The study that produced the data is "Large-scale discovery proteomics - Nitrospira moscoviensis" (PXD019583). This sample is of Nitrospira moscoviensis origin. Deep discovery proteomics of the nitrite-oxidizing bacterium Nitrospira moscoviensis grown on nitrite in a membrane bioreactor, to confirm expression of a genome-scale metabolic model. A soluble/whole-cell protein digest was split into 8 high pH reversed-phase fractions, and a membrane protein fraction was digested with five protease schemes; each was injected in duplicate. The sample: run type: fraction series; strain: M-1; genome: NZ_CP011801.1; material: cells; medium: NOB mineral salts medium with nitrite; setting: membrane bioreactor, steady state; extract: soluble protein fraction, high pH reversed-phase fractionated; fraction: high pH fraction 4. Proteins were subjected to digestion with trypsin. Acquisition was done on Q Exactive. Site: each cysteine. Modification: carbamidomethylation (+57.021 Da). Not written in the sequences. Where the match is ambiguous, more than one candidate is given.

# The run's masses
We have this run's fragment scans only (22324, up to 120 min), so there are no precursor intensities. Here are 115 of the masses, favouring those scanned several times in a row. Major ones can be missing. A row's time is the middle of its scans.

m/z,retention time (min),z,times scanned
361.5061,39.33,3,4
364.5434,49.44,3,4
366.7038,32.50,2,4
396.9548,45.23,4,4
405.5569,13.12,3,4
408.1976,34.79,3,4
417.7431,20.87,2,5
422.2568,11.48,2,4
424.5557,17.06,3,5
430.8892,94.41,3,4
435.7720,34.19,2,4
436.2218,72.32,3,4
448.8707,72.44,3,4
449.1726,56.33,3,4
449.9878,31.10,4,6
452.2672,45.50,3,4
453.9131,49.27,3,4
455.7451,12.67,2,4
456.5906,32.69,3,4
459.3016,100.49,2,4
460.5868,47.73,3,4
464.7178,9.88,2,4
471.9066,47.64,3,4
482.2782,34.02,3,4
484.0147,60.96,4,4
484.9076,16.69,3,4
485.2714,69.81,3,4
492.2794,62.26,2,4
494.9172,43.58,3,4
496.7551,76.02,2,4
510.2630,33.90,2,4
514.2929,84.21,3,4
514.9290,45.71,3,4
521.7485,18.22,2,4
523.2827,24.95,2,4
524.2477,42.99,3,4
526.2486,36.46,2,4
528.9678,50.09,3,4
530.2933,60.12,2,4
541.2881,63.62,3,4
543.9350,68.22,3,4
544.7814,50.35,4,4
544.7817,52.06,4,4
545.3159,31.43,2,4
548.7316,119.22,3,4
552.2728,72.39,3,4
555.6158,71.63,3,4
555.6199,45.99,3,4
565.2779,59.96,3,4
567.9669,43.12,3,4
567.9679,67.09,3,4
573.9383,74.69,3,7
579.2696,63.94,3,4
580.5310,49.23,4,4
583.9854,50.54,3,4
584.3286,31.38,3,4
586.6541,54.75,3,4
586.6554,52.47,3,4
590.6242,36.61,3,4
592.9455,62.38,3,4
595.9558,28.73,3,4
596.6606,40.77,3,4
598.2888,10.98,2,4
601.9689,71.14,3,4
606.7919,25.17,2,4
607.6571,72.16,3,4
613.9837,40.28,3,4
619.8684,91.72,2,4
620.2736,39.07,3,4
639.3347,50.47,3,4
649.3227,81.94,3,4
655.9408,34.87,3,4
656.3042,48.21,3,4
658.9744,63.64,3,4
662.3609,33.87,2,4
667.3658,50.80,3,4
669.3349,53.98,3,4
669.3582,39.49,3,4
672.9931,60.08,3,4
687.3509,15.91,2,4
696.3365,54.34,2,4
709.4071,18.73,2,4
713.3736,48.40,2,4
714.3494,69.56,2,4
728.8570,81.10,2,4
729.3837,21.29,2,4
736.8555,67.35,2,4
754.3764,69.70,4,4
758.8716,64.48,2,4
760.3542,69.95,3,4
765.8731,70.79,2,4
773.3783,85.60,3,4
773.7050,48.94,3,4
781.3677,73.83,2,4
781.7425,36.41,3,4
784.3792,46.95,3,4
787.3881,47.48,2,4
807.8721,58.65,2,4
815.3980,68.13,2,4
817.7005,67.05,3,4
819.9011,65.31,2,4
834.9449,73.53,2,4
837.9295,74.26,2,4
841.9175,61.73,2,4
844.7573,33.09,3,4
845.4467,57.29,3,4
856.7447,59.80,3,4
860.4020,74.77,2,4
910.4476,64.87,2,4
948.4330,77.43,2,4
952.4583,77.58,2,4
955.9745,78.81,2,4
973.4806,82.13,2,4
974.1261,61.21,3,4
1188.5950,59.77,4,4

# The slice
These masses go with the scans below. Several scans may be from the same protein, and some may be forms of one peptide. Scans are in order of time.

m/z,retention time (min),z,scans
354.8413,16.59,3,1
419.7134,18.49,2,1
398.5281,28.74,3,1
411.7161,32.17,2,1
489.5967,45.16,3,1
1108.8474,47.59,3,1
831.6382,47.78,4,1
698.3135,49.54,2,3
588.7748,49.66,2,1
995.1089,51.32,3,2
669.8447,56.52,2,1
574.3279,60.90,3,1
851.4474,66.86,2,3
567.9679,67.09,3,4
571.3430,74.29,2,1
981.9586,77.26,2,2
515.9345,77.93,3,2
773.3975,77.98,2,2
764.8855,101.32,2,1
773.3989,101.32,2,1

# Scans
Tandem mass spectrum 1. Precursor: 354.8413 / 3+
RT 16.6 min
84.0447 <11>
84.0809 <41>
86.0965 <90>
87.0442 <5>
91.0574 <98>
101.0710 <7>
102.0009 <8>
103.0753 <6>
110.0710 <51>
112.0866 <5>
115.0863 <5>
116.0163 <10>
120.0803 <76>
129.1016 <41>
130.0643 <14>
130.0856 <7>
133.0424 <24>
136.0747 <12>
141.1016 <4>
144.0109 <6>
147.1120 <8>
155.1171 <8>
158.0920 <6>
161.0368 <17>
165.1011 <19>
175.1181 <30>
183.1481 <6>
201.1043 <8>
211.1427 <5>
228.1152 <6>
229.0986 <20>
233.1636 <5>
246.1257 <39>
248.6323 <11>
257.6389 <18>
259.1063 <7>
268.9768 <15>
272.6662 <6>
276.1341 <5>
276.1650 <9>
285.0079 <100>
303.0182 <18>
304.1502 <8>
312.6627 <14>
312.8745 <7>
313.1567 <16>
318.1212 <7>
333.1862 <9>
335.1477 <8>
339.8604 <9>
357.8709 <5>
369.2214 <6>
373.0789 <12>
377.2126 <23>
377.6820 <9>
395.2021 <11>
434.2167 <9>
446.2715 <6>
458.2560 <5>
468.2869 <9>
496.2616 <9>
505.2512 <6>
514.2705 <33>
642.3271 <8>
Identified fragments:
ion	m/z
immonium Q-NH3	84.0447
immonium L/I	86.0965
immonium Q	101.0710
immonium H	110.0710
immonium R-NH3	112.0866
immonium F	120.0803
a1	133.0424
y1-NH3	158.0920
y1	175.1181
a2	246.1257
y4-H2O^2	248.6323
y4^2	257.6389
int FQ	276.1341
y2	276.1650
y5-H2O^2	312.6627
y5-NH3^2	313.1567
y3	377.2126
y6^2	395.2021
y4-H2O	496.2616
y4	514.2705
y5	642.3271
Sequence: CIFQHTTR [confident, 99%]
Protein: Uncharacterized protein (NITMOv2_0589, A0A0K2G7W9)

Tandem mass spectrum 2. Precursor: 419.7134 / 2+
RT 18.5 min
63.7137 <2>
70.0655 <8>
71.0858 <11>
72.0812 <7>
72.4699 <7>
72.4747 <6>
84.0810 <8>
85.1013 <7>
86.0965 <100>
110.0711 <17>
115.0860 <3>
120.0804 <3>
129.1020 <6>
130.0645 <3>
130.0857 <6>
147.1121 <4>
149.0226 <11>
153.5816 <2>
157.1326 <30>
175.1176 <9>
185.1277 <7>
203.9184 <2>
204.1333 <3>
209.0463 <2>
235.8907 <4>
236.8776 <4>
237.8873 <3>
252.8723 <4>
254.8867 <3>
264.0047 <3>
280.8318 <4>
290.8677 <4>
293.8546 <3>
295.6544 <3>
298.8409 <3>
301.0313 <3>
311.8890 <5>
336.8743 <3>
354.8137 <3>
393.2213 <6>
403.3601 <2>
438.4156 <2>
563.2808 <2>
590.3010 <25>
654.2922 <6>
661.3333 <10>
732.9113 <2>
Identified fragments:
ion	m/z
immonium L/I	86.0965
immonium F	120.0804
a2	157.1326
y1	175.1176
b2	185.1277
y3	393.2213
y6-CH4SO	590.3010
y6	654.2922
Sequence: LAGGM(ox)AFR [probable, 90%]
Protein: Uncharacterized protein (NITMOv2_1266, A0A0K2G9Z6)

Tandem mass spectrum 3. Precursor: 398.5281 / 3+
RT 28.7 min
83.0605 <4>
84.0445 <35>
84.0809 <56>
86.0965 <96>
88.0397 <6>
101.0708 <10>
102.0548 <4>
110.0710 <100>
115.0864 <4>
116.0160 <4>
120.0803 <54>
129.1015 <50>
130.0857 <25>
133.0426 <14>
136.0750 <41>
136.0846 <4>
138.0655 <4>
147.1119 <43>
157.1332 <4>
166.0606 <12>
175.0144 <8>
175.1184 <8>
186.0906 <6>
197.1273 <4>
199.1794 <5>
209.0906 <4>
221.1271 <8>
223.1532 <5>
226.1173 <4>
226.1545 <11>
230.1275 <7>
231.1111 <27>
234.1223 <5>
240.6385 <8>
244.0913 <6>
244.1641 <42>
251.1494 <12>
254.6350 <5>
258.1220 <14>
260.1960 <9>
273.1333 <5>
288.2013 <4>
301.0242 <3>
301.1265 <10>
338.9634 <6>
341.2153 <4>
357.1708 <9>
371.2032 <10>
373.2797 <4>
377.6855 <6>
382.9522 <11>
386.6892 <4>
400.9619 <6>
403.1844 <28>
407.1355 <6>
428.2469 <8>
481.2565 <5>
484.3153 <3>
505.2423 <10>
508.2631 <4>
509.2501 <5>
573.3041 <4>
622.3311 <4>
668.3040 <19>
Identified fragments:
ion	m/z
immonium Q-NH3	84.0445
immonium K-NH3	84.0809
immonium L/I	86.0965
a1	101.0708
immonium H	110.0710
immonium F	120.0803
y1-H2O	129.1015
y1-NH3	130.0857
immonium C(cam)	133.0426
immonium Y	136.0750
y1	147.1119
int IH-CO	223.1532
y2-H2O	226.1545
y2	244.1641
int IH	251.1494
b4-H2O^2	254.6350
b2-H2O	258.1220
int HY-CO	273.1333
int HY	301.1265
b3-H2O	371.2032
b6-H2O^2	386.6892
y6^2	403.1844
y4	505.2423
b4-H2O	508.2631
b4-NH3	509.2501
y5	668.3040
Sequence: QFIHYTCPK [confident, 99%]
Protein: Uncharacterized protein (NITMOv2_0589, A0A0K2G7W9)

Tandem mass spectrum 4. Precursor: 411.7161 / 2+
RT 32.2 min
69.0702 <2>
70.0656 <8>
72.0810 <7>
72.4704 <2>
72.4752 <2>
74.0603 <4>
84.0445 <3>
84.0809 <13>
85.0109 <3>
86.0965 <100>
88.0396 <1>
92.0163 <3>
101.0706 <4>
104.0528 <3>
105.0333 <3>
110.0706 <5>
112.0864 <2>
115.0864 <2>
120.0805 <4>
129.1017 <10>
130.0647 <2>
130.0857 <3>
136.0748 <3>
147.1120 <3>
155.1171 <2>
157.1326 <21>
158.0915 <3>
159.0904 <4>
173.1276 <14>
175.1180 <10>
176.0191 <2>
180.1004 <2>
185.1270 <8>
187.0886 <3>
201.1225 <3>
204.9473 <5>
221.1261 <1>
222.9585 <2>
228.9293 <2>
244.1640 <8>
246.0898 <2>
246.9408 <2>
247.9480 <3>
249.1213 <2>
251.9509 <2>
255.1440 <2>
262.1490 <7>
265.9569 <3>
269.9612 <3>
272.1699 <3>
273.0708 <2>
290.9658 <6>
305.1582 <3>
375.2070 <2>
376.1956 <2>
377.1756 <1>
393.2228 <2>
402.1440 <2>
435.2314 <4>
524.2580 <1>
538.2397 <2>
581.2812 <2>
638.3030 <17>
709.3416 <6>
Relative to scan 2, this peptide measures about 15.99 Da lighter. Recurring here: that scan's b2, y1 and y3. Shifted by that mass: that scan's y6 to 638.3030.
Identified fragments:
ion	m/z
immonium L/I	86.0965
immonium M	104.0528
immonium R-NH3	112.0864
immonium F	120.0805
a2	157.1326
y1-NH3	158.0915
y1	175.1180
b2	185.1270
int GGM	246.0898
y2-NH3	305.1582
y3-NH3	376.1956
y3	393.2228
y4	524.2580
y5	581.2812
y6	638.3030
y7	709.3416
Sequence: LAGGMAFR [confident, 99%]
Protein: Uncharacterized protein (NITMOv2_1266, A0A0K2G9Z6)

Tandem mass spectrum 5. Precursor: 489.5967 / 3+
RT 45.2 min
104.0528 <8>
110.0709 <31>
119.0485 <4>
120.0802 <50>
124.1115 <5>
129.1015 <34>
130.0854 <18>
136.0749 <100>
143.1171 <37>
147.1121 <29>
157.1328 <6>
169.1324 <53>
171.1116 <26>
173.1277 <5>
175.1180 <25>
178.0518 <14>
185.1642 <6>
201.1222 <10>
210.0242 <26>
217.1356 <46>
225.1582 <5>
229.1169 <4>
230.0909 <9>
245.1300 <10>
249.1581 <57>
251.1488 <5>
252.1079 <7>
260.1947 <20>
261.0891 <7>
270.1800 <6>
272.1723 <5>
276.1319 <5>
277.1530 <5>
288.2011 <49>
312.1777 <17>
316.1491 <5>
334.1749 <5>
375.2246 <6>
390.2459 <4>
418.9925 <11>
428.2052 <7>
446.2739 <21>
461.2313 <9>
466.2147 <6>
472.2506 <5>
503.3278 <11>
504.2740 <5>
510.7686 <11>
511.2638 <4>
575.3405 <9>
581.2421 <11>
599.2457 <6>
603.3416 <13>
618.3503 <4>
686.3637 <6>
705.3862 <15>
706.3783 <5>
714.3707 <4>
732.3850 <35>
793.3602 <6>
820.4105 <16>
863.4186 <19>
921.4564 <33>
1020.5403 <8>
Identified fragments:
ion	m/z
y1-H2O	129.1015
y1-NH3	130.0854
immonium Y	136.0749
y1	147.1121
a2	249.1581
int GIV	270.1800
b2	277.1530
int VTD	316.1491
b3	334.1749
y3	390.2459
y8^2	461.2313
int DLSR	472.2506
y4	503.3278
y9^2	510.7686
y5	618.3503
y6	705.3862
y7	820.4105
y8	921.4564
y9	1020.5403
Sequence: YIGIVTDSDLSRK [confident, 99%]
Protein: CBS domain-containing protein (NITMOv2_1283, A0A0K2G9R5)

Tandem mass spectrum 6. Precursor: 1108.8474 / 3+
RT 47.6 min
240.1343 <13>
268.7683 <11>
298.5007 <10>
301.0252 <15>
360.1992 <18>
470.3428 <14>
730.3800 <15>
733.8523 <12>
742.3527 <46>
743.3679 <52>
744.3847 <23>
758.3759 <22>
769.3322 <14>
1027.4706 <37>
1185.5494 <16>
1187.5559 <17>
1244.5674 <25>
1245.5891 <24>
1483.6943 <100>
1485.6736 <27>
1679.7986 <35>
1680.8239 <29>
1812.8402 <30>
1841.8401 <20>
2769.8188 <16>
Identified fragments:
ion	m/z
int PAA	240.1343
y4	360.1992
a8	730.3800
y16-NH3^2	733.8523
y16^2	742.3527
y8	743.3679
b8	758.3759
b11	1027.4706
b13	1185.5494
y12	1187.5559
y13	1244.5674
y16	1483.6943
y18	1679.7986
Sequence: AIRSEGGSPGDTGPTCTPVPAAGGNCLGPTQGGAR isolated at M+1 [probable, 90%]
Protein: Uncharacterized protein (NITMOv2_1266, A0A0K2G9Z6)

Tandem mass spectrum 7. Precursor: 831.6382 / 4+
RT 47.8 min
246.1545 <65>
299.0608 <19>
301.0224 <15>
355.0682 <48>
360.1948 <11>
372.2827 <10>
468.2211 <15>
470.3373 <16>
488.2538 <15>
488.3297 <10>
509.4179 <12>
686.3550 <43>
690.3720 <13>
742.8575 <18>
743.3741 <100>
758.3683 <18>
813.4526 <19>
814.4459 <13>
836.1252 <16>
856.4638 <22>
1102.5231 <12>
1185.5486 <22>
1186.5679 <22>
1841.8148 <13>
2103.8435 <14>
Identified fragments:
ion	m/z
y2	246.1545
y4	360.1948
y5	488.2538
y7	686.3550
y8	743.3741
b8	758.3683
y9	856.4638
b13	1185.5486
Sequence: AIRSEGGSPGDTGPTCTPVPAAGGNCLGPTQGGAR [possible, 60%]
Protein: Uncharacterized protein (NITMOv2_1266, A0A0K2G9Z6), if the peptide is right

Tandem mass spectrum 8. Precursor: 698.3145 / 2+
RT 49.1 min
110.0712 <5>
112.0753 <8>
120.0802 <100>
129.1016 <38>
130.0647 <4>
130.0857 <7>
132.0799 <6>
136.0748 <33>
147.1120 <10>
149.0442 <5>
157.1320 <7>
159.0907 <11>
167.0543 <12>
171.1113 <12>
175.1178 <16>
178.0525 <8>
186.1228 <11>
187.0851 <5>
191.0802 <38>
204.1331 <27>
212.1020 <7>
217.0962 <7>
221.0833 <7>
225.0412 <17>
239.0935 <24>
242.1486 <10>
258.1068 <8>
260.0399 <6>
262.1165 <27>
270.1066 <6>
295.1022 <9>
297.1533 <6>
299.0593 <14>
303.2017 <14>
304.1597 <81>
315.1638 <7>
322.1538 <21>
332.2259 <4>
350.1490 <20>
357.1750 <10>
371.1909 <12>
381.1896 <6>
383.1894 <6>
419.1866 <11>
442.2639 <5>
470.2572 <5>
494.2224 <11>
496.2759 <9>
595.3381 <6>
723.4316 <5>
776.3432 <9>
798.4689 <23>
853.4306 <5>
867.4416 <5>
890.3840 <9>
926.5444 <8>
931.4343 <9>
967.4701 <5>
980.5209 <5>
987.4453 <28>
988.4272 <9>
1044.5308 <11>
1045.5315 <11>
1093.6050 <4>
Identified fragments:
ion	m/z
immonium F	120.0802
y1	175.1178
b3	262.1165
y2	304.1597
y3	419.1866
y10^2	494.2224
y8	776.3432
y9	890.3840
y10	987.4453
Sequence: GGFFPNGGGSVN(deam)ER [confident, 99%]
Protein: Uncharacterized protein (NITMOv2_1266, A0A0K2G9Z6)

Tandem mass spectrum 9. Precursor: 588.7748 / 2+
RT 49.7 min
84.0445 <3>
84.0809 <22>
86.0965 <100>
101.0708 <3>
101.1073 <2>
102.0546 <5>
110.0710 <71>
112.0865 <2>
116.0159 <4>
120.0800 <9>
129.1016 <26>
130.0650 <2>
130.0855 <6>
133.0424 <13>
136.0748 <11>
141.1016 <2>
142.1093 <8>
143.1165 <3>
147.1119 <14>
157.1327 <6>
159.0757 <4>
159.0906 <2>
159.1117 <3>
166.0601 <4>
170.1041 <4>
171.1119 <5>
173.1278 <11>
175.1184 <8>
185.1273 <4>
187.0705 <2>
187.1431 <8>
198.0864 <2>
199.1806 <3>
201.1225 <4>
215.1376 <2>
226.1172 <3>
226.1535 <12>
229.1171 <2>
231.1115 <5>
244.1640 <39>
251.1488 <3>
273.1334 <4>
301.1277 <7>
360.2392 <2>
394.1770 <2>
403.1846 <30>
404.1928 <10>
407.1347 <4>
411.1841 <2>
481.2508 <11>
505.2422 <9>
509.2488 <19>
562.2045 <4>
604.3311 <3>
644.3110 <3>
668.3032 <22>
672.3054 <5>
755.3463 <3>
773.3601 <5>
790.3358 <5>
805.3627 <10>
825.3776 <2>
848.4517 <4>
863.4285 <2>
Against scan 3, this peptide measures about 17.03 Da lighter. Recurring here: scan 3's y1, y2, y4, y5 and y6^2.
Identified fragments:
ion	m/z
a1	84.0445
immonium K-NH3	84.0809
immonium L/I	86.0965
immonium Q	101.0708
immonium K	101.1073
immonium H	110.0710
immonium F	120.0800
y1-H2O	129.1016
y1-NH3	130.0855
immonium C(cam)	133.0424
immonium Y	136.0748
y1	147.1119
y2-H2O	226.1535
a2	231.1115
y2	244.1640
int IH	251.1488
int HY-CO	273.1334
int HY	301.1277
y6-H2O^2	394.1770
y6^2	403.1846
y3	404.1928
a4	481.2508
y4	505.2422
b4	509.2488
int HYTC	562.2045
a5	644.3110
y5	668.3032
b5	672.3054
b6-H2O	755.3463
b6	773.3601
y6	805.3627
Sequence: (pyro)-QFIHYTCPK [confident, 99%]
Protein: Uncharacterized protein (NITMOv2_0589, A0A0K2G7W9)

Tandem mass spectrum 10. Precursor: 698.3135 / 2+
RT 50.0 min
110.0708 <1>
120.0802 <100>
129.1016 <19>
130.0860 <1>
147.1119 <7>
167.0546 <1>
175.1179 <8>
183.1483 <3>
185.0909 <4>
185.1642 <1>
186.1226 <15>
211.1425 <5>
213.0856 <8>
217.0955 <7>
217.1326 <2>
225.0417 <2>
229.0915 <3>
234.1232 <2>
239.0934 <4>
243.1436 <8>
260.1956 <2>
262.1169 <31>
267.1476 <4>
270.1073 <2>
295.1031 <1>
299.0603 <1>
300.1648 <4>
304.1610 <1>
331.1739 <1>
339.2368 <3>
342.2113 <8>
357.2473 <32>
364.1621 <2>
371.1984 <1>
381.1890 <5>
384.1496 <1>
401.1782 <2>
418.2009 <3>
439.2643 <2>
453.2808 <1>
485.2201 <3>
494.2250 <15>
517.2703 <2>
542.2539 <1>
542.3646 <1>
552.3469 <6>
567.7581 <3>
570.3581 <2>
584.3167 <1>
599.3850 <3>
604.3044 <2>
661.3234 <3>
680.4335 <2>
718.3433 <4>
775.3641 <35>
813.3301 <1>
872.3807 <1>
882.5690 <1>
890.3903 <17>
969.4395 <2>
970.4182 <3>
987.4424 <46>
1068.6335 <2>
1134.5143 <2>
The same precursor as scan 8. A modification may sit on another residue here, which would move the fragments between the two sites. Shared peaks include scan 8's b3, y1, y2, y9, y10 and y10^2.
Identified fragments:
ion	m/z
immonium F	120.0802
y1	175.1179
int PN(deam)-CO	185.0909
int PN(deam)	213.0856
a3	234.1232
b3	262.1169
int PN(deam)G	270.1073
y2	304.1610
int PN(deam)GGG	384.1496
y3-NH3	401.1782
y3	418.2009
y10-H2O^2	485.2201
y10^2	494.2250
y4	517.2703
y11^2	567.7581
y5	604.3044
y6	661.3234
y7	718.3433
y8	775.3641
y9-H2O	872.3807
y9	890.3903
y10-H2O	969.4395
y10-NH3	970.4182
y10	987.4424
y11	1134.5143
Sequence: GGFFPN(deam)GGGSVNER [confident, 99%]
Protein: Uncharacterized protein (NITMOv2_1266, A0A0K2G9Z6)

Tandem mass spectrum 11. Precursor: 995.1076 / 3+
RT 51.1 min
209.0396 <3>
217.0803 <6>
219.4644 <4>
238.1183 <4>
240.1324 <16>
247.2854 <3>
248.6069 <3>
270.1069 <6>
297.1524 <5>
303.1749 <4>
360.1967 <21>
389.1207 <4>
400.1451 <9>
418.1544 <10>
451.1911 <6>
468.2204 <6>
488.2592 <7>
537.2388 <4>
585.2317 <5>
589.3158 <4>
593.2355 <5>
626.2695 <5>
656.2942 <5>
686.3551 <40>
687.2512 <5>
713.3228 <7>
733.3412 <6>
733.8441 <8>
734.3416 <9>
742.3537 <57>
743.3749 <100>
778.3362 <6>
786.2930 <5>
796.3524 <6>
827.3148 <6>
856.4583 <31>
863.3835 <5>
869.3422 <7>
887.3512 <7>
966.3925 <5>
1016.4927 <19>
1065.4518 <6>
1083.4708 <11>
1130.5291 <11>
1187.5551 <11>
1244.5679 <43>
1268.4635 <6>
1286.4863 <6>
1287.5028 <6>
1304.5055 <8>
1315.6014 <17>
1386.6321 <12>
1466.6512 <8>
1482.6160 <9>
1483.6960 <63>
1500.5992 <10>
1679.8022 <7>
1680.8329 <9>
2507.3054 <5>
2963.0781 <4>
Identified fragments:
ion	m/z
b2	217.0803
int PAA	240.1324
int PGD	270.1069
int PAAG	297.1524
y3	303.1749
y4	360.1967
int GGNC	389.1207
b5-H2O	400.1451
b5	418.1544
int PAAGGN	468.2204
y5	488.2592
y7	686.3551
b8	687.2512
y16-H2O^2	733.3412
y16-NH3^2	733.8441
y16-NH3^2 M+1	734.3416
y16^2	742.3537
y8	743.3749
b10-H2O	827.3148
y9	856.4583
y10	1016.4927
y11	1130.5291
y12	1187.5551
y13	1244.5679
b14-H2O	1286.4863
b14	1304.5055
y14	1315.6014
y15	1386.6321
y16-NH3	1466.6512
b16-H2O	1482.6160
y16	1483.6960
b16	1500.5992
y18	1679.8022
Sequence: SEGGSPGDTGPTCTPVPAAGGNCLGPTQGGAR [confident, 99%]
Protein: Uncharacterized protein (NITMOv2_1266, A0A0K2G9Z6)

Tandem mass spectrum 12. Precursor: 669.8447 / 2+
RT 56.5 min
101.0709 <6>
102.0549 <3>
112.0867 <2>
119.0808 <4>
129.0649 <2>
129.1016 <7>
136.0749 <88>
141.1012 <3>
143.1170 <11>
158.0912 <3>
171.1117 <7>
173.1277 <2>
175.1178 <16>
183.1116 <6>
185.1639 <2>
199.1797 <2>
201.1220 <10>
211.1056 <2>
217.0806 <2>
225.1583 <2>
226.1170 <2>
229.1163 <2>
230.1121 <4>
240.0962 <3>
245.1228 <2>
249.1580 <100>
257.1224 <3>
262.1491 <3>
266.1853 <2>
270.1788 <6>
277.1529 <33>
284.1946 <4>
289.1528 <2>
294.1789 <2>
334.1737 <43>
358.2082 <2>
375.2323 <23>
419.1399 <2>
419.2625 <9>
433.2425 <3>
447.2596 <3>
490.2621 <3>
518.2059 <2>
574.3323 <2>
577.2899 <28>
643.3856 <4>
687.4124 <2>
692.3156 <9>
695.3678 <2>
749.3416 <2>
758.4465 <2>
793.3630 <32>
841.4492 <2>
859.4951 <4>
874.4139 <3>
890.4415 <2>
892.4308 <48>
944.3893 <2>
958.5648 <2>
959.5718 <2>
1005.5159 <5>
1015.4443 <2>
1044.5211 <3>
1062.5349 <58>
Relative to scan 5, this peptide measures about 128.09 Da lighter. Shared peaks include that scan's b2 and b3. Moved by the same mass: scan 5's y3 to 262.1491 (y2 here), y4 to 375.2323 (y3 here), y5 to 490.2621 (y4 here), y6 to 577.2899 (y5 here), y7 to 692.3156 (y6 here).
Identified fragments:
ion	m/z
immonium R-NH3	112.0867
immonium Y	136.0749
int IG-CO	143.1170
y1-NH3	158.0912
int IG	171.1117
int VT-CO	173.1277
y1	175.1178
int VT-H2O	183.1116
int VT	201.1220
int TD	217.0806
int DL	229.1163
y2-NH3	245.1228
a2	249.1580
y2	262.1491
int GIV	270.1788
b2	277.1529
int IGI	284.1946
b3	334.1737
y3-NH3	358.2082
y3	375.2323
int TDSD	419.1399
a4	419.2625
b4	447.2596
y4	490.2621
y5	577.2899
y6	692.3156
y7	793.3630
y8-H2O	874.4139
y8	892.4308
y9	1005.5159
y10-H2O	1044.5211
y10	1062.5349
Sequence: YIGIVTDSDLSR [confident, 99%]
Protein: CBS domain-containing protein (NITMOv2_1283, A0A0K2G9R5)

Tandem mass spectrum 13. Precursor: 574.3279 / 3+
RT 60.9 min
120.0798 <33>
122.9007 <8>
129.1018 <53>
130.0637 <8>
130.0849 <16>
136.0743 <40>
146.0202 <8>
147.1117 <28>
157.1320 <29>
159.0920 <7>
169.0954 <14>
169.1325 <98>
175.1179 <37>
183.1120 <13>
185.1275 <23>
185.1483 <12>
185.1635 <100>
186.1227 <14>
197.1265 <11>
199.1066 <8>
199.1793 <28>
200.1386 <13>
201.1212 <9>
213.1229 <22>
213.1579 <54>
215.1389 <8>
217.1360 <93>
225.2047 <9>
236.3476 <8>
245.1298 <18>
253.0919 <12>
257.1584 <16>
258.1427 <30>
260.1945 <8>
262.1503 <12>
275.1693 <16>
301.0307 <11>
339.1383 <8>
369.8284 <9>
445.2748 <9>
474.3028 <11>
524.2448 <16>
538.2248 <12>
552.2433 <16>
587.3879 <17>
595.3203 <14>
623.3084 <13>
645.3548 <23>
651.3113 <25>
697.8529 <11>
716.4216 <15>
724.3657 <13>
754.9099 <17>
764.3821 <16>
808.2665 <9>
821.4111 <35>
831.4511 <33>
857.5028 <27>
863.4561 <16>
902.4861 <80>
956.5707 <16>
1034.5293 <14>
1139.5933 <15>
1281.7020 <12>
Identified fragments:
ion	m/z
y1-H2O	129.1018
y1-NH3	130.0849
y1	147.1117
a2	185.1635
b2	213.1579
y2-H2O	257.1584
y2-NH3	258.1427
y2	275.1693
y4	445.2748
y6	645.3548
b7	764.3821
y8	857.5028
b8	863.4561
y9	956.5707
Sequence: VLLADDHVLVAEGIQK isolated at M+1 [probable, 90%]
Protein: Response regulator, LuxR family (NITMOv2_2538, A0A0K2GDC7)

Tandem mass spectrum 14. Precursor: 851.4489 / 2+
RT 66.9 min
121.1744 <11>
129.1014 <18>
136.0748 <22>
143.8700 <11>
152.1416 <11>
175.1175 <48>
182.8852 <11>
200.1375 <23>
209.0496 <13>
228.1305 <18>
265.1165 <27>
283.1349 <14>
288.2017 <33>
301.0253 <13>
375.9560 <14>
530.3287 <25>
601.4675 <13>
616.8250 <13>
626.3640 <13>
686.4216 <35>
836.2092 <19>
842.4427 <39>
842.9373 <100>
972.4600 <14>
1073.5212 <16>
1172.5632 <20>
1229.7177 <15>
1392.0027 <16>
Identified fragments:
ion	m/z
y1	175.1175
y2	288.2017
y4	530.3287
b5	626.3640
p-H2O^2	842.4427
p-NH3^2	842.9373
b10	1172.5632
Sequence: RQVLESCLADLELR [probable, 90%]
Protein: CBS domain-containing protein (NITMOv2_1283, A0A0K2G9R5)

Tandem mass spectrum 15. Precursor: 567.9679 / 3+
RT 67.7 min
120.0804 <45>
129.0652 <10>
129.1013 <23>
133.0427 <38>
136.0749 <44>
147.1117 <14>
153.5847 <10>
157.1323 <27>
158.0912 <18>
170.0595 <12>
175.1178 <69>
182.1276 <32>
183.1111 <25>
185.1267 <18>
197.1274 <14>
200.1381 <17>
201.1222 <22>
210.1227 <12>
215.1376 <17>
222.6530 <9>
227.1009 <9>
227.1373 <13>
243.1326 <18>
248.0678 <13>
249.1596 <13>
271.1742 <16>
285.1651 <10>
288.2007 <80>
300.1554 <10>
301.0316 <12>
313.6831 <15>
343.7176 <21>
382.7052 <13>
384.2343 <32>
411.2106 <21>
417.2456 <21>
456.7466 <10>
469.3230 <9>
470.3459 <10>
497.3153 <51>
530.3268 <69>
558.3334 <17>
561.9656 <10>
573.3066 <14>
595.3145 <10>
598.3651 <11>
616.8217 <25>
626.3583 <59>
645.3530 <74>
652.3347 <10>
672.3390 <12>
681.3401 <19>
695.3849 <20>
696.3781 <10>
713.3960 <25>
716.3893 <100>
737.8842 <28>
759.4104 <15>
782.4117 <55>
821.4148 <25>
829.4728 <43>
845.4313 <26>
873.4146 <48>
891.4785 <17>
The same neutral mass as scan 14, in a different charge state. Recurring here: scan 14's b5, y1, y2 and y4.
Identified fragments:
ion	m/z
immonium C(cam)	133.0427
int LA-CO	157.1323
y1-NH3	158.0912
y1	175.1178
int LA	185.1267
int LE-CO	215.1376
int LE	243.1326
int SC	248.0678
b4^2	249.1596
y2-NH3	271.1742
b2	285.1651
y2	288.2007
int LAD	300.1554
b5^2	313.6831
b3	384.2343
y3	417.2456
a4	469.3230
b4	497.3153
y4	530.3268
p-H2O^3	561.9656
a5	598.3651
b5	626.3583
y5	645.3530
b6-H2O	695.3849
b6	713.3960
y6	716.3893
y7	829.4728
b7	873.4146
Sequence: RQVLESCLADLELR [confident, 99%]
Protein: CBS domain-containing protein (NITMOv2_1283, A0A0K2G9R5)

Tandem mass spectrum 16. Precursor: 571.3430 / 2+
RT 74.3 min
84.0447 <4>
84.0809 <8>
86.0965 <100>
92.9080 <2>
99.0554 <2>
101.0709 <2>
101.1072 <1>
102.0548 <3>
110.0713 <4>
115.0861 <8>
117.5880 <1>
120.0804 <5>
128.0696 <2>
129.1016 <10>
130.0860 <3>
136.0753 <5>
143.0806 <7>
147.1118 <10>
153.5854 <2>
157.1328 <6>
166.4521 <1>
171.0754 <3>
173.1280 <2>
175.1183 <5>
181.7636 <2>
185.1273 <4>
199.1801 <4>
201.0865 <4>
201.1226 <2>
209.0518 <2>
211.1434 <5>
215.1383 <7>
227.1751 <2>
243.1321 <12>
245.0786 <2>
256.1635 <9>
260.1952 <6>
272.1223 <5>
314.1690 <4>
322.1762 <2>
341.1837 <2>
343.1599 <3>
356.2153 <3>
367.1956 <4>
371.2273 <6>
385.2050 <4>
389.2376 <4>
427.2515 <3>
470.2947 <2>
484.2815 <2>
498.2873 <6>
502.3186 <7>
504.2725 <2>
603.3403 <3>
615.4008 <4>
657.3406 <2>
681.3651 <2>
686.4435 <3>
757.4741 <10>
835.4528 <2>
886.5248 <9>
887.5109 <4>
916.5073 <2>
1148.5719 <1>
Identified fragments:
ion	m/z
immonium E-H2O	84.0447
immonium K-NH3	84.0809
immonium L/I	86.0965
immonium K	101.1072
immonium E	102.0548
a2	115.0861
y1-H2O	129.1016
y1-NH3	130.0860
b2	143.0806
y1	147.1118
int AI-CO	157.1328
int AI	185.1273
int LL-CO	199.1801
int EA	201.0865
int IE-CO	215.1383
int LL	227.1751
int IE	243.1321
b3	256.1635
y2	260.1952
int EAA	272.1223
int AIE	314.1690
int LLE	356.2153
b4-H2O	367.1956
y3-H2O	371.2273
b4	385.2050
y3	389.2376
int ALLE	427.2515
y4	502.3186
y5	615.4008
y6	686.4435
y7	757.4741
y8	886.5248
Sequence: AAIEAALLELK [confident, 99%]
Protein: acylphosphatase (NITMOv2_1140, A0A0K2G9C2)

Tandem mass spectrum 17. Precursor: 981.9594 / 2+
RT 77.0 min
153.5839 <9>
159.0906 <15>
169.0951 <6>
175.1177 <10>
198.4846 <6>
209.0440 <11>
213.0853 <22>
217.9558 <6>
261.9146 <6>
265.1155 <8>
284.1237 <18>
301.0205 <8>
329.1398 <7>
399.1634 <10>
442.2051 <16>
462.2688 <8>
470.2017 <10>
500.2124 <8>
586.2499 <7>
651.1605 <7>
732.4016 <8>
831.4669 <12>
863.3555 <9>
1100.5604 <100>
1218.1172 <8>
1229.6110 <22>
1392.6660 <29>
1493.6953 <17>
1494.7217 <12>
Identified fragments:
ion	m/z
immonium W	159.0906
b2	169.0951
y1	175.1177
int PD	213.0853
int TY	265.1155
b3	284.1237
int PDW	399.1634
a4	442.2051
y4	462.2688
b4	470.2017
int PDWT	500.2124
y7	732.4016
y8	831.4669
b7	863.3555
y11	1100.5604
y12	1229.6110
y13	1392.6660
y14	1493.6953
Sequence: APDWTYEPGDVAQAVTSR [confident, 99%]
Protein: Aminotransferase (NITMOv2_4823, A0A0K2GJS5)

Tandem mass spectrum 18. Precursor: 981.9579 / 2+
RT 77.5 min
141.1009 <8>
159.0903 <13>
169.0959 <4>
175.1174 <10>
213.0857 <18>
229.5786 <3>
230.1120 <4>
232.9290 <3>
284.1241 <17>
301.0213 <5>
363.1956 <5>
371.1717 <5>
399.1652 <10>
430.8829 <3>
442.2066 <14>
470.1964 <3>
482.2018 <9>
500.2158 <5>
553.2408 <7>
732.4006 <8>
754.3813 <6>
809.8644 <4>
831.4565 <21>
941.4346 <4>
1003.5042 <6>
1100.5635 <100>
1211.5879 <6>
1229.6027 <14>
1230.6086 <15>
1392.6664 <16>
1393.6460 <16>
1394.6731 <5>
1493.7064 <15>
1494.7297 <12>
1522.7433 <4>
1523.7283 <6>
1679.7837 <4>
Same precursor as scan 17 and at about the same time. Shared peaks include that scan's b4, y1, y7, y8, y11, y12, y13 and y14.
Identified fragments:
ion	m/z
a2	141.1009
immonium W	159.0903
b2	169.0959
y1	175.1174
int PD	213.0857
b3	284.1241
y3	363.1956
int PDW	399.1652
a4	442.2066
b4	470.1964
b5-H2O	553.2408
y7	732.4006
y8	831.4565
y10	1003.5042
y11	1100.5635
y12-H2O	1211.5879
y12	1229.6027
y12 M+1	1230.6086
y13	1392.6664
y14	1493.7064
y15	1679.7837
Sequence: APDWTYEPGDVAQAVTSR [confident, 99%]
Protein: Aminotransferase (NITMOv2_4823, A0A0K2GJS5)

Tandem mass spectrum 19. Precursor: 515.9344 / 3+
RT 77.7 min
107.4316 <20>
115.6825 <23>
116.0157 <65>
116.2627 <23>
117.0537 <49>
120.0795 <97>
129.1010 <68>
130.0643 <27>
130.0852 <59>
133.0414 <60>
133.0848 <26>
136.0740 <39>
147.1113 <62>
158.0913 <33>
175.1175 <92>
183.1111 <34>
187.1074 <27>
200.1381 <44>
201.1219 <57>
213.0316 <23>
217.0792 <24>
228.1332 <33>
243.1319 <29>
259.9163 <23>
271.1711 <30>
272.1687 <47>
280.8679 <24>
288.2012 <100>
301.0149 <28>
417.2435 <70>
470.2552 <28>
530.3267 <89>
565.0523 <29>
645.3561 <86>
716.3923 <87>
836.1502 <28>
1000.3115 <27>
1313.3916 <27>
Against scan 15, this peptide measures about 156.10 Da lighter. Recurring here: that scan's y1, y2, y3, y4, y5 and y6. Shifted by that mass: scan 15's b3 to 228.1332 (b2 here), b5 to 470.2552 (b4 here).
Identified fragments:
ion	m/z
immonium C(cam)	133.0414
y1-NH3	158.0913
y1	175.1175
a2	200.1381
b2	228.1332
y2-NH3	271.1711
y2	288.2012
y3	417.2435
b4	470.2552
y4	530.3267
y5	645.3561
y6	716.3923
Sequence: QVLESCLADLELR [confident, 99%]
Protein: CBS domain-containing protein (NITMOv2_1283, A0A0K2G9R5)

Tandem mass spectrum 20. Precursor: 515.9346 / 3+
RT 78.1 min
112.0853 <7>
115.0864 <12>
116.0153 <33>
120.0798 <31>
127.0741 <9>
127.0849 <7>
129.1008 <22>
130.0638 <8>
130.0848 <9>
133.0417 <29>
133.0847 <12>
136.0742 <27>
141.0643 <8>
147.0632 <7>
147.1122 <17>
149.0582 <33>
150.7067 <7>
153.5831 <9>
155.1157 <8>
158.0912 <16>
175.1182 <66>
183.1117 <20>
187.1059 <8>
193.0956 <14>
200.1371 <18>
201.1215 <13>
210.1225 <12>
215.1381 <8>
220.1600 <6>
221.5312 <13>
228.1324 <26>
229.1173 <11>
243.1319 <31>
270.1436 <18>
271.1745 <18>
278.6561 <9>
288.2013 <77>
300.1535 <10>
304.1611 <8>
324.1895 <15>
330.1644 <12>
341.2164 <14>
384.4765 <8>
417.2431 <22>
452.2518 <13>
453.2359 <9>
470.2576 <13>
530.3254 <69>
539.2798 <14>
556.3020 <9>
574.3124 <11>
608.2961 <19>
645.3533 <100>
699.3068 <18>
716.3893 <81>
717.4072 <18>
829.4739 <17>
The same precursor as scan 19 and at about the same time. Recurring here: scan 19's b2, b4, y1, y2, y3, y4, y5 and y6.
Identified fragments:
ion	m/z
immonium R-NH3	112.0853
immonium C(cam)	133.0417
y1-NH3	158.0912
y1	175.1182
a2	200.1371
int DL-CO	201.1215
b2-H2O	210.1225
int LE-CO	215.1381
b2	228.1324
int DL	229.1173
int LE	243.1319
y2-NH3	271.1745
y2	288.2013
int LAD	300.1535
b3-NH3	324.1895
int LES	330.1644
b3	341.2164
y3	417.2431
b4-H2O	452.2518
b4-NH3	453.2359
b4	470.2576
y4	530.3254
b5-H2O	539.2798
y5	645.3533
b6-H2O	699.3068
y6	716.3893
y7	829.4739
Sequence: QVLESCLADLELR [confident, 99%]
Protein: CBS domain-containing protein (NITMOv2_1283, A0A0K2G9R5)

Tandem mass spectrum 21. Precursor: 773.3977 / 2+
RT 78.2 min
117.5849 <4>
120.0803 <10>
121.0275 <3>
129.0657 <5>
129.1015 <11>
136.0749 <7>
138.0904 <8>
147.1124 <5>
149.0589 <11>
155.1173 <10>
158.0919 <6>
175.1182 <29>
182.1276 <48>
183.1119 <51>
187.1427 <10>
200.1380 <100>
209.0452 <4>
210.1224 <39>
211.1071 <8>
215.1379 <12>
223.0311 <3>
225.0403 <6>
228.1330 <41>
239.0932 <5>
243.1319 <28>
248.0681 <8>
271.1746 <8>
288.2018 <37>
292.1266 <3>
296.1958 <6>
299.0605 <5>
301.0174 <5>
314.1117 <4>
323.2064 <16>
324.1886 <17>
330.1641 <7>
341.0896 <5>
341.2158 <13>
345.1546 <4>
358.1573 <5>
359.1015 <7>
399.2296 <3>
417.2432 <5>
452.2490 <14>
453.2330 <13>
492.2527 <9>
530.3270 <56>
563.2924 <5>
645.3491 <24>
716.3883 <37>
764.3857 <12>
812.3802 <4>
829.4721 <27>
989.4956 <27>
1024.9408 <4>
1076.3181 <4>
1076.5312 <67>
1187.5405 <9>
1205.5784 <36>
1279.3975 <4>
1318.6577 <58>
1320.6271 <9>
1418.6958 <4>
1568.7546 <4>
The same neutral mass as scan 19, in a different charge state and at about the same time. The peaks in common include scan 19's b2, y1, y2, y3, y4, y5 and y6.
Identified fragments:
ion	m/z
y1-NH3	158.0919
y1	175.1182
a2	200.1380
b2-H2O	210.1224
b2-NH3	211.1071
int LE-CO	215.1379
b2	228.1330
int LE	243.1319
int SC	248.0681
y2-NH3	271.1746
y2	288.2018
b3-H2O	323.2064
b3-NH3	324.1886
int LES	330.1641
b3	341.2158
int CLA	345.1546
int DLE	358.1573
y3-H2O	399.2296
y3	417.2432
b4-H2O	452.2490
b4-NH3	453.2330
y4	530.3270
y5	645.3491
y6	716.3883
p-H2O^2	764.3857
y7	829.4721
y8	989.4956
y9	1076.5312
y10	1205.5784
y11	1318.6577
Sequence: QVLESCLADLELR [confident, 99%]
Protein: CBS domain-containing protein (NITMOv2_1283, A0A0K2G9R5)

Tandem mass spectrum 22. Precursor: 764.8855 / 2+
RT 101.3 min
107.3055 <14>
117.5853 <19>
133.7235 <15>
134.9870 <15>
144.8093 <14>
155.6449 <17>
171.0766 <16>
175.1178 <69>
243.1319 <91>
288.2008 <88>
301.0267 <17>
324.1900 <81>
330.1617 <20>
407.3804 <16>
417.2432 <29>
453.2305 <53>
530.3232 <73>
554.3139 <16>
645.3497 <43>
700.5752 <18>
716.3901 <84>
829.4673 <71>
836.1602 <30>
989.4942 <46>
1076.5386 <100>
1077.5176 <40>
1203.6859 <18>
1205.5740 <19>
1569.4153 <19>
Relative to scan 21, the neutral mass is about 17.02 Da lighter. Shared peaks include that scan's y3, y4, y5, y6, y7, y8, y9 and y10. Moved by the same mass: that scan's b3 to 324.1900.
Identified fragments:
ion	m/z
y1	175.1178
int LE	243.1319
y2	288.2008
b3	324.1900
int LES	330.1617
y3	417.2432
b4	453.2305
y4	530.3232
y5	645.3497
y6	716.3901
y7	829.4673
y8	989.4942
y9	1076.5386
y10	1205.5740
Sequence: (pyro)-QVLESCLADLELR [confident, 99%]
Protein: CBS domain-containing protein (NITMOv2_1283, A0A0K2G9R5)

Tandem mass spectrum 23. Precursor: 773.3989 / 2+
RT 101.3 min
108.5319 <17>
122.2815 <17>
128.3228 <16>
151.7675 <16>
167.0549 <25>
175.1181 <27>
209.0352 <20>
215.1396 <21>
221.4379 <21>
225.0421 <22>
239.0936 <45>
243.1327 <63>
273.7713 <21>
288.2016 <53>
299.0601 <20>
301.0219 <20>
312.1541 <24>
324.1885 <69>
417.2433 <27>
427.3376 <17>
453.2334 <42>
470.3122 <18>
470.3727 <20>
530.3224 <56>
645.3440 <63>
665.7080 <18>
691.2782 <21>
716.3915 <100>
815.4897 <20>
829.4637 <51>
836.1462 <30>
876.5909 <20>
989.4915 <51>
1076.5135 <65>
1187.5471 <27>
Same neutral mass as scan 20, in a different charge state, but 23 min later. The peaks in common include that scan's y1, y2, y3, y4, y5, y6 and y7.
Identified fragments:
ion	m/z
y1	175.1181
int LE	243.1327
y2	288.2016
b3-NH3	324.1885
y3	417.2433
b4-NH3	453.2334
y4	530.3224
y5	645.3440
y6	716.3915
y7	829.4637
y8	989.4915
y9	1076.5135
y10-H2O	1187.5471
Sequence: QVLESCLADLELR [confident, 99%]
Protein: CBS domain-containing protein (NITMOv2_1283, A0A0K2G9R5)

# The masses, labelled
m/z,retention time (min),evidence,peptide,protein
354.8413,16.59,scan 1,CIFQHTTR,Uncharacterized protein (A0A0K2G7W9)
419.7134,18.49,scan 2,LAGGM(ox)AFR,Uncharacterized protein (A0A0K2G9Z6)
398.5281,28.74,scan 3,QFIHYTCPK,Uncharacterized protein (A0A0K2G7W9)
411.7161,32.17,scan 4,LAGGMAFR,Uncharacterized protein (A0A0K2G9Z6)
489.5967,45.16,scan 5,YIGIVTDSDLSRK,CBS domain-containing protein (A0A0K2G9R5)
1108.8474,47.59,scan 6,AIRSEGGSPGDTGPTCTPVPAAGGNCLGPTQGGAR isolated at M+1,Uncharacterized protein (A0A0K2G9Z6)
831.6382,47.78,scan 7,AIRSEGGSPGDTGPTCTPVPAAGGNCLGPTQGGAR (uncertain),"Uncharacterized protein (A0A0K2G9Z6), if the peptide is right"
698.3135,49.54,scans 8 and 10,GGFFPN(deam)GGGSVNER,Uncharacterized protein (A0A0K2G9Z6)
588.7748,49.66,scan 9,(pyro)-QFIHYTCPK,Uncharacterized protein (A0A0K2G7W9)
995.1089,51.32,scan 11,SEGGSPGDTGPTCTPVPAAGGNCLGPTQGGAR,Uncharacterized protein (A0A0K2G9Z6)
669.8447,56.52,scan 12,YIGIVTDSDLSR,CBS domain-containing protein (A0A0K2G9R5)
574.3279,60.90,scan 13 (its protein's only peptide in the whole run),VLLADDHVLVAEGIQK isolated at M+1,"Response regulator, LuxR family (A0A0K2GDC7) (rests on one peptide)"
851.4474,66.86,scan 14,RQVLESCLADLELR,CBS domain-containing protein (A0A0K2G9R5)
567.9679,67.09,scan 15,RQVLESCLADLELR,CBS domain-containing protein (A0A0K2G9R5)
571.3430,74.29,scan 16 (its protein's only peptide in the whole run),AAIEAALLELK,acylphosphatase (A0A0K2G9C2) (rests on one peptide)
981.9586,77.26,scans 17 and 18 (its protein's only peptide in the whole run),APDWTYEPGDVAQAVTSR,Aminotransferase (A0A0K2GJS5) (rests on one peptide)
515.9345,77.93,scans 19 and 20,QVLESCLADLELR,CBS domain-containing protein (A0A0K2G9R5)
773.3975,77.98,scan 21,QVLESCLADLELR,CBS domain-containing protein (A0A0K2G9R5)
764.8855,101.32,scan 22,(pyro)-QVLESCLADLELR,CBS domain-containing protein (A0A0K2G9R5)
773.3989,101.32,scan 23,QVLESCLADLELR,CBS domain-containing protein (A0A0K2G9R5)

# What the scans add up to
- Scans 1, 3 and 9: 2 peptides of Uncharacterized protein (NITMOv2_0589, A0A0K2G7W9). These scans cover residues 36-52 of its 62 residues.
- Scans 2, 4, 6, 8, 10 and 11: 4 peptides of Uncharacterized protein (NITMOv2_1266, A0A0K2G9Z6). These scans cover residues 159-172, 203-237 and 293-300 of its 322 residues. Scan 7 may belong here too.
- Scans 5, 12, 14, 15, 19, 20, 21, 22 and 23: 4 peptides of CBS domain-containing protein (NITMOv2_1283, A0A0K2G9R5). These scans cover residues 127-140 and 201-213 of its 283 residues.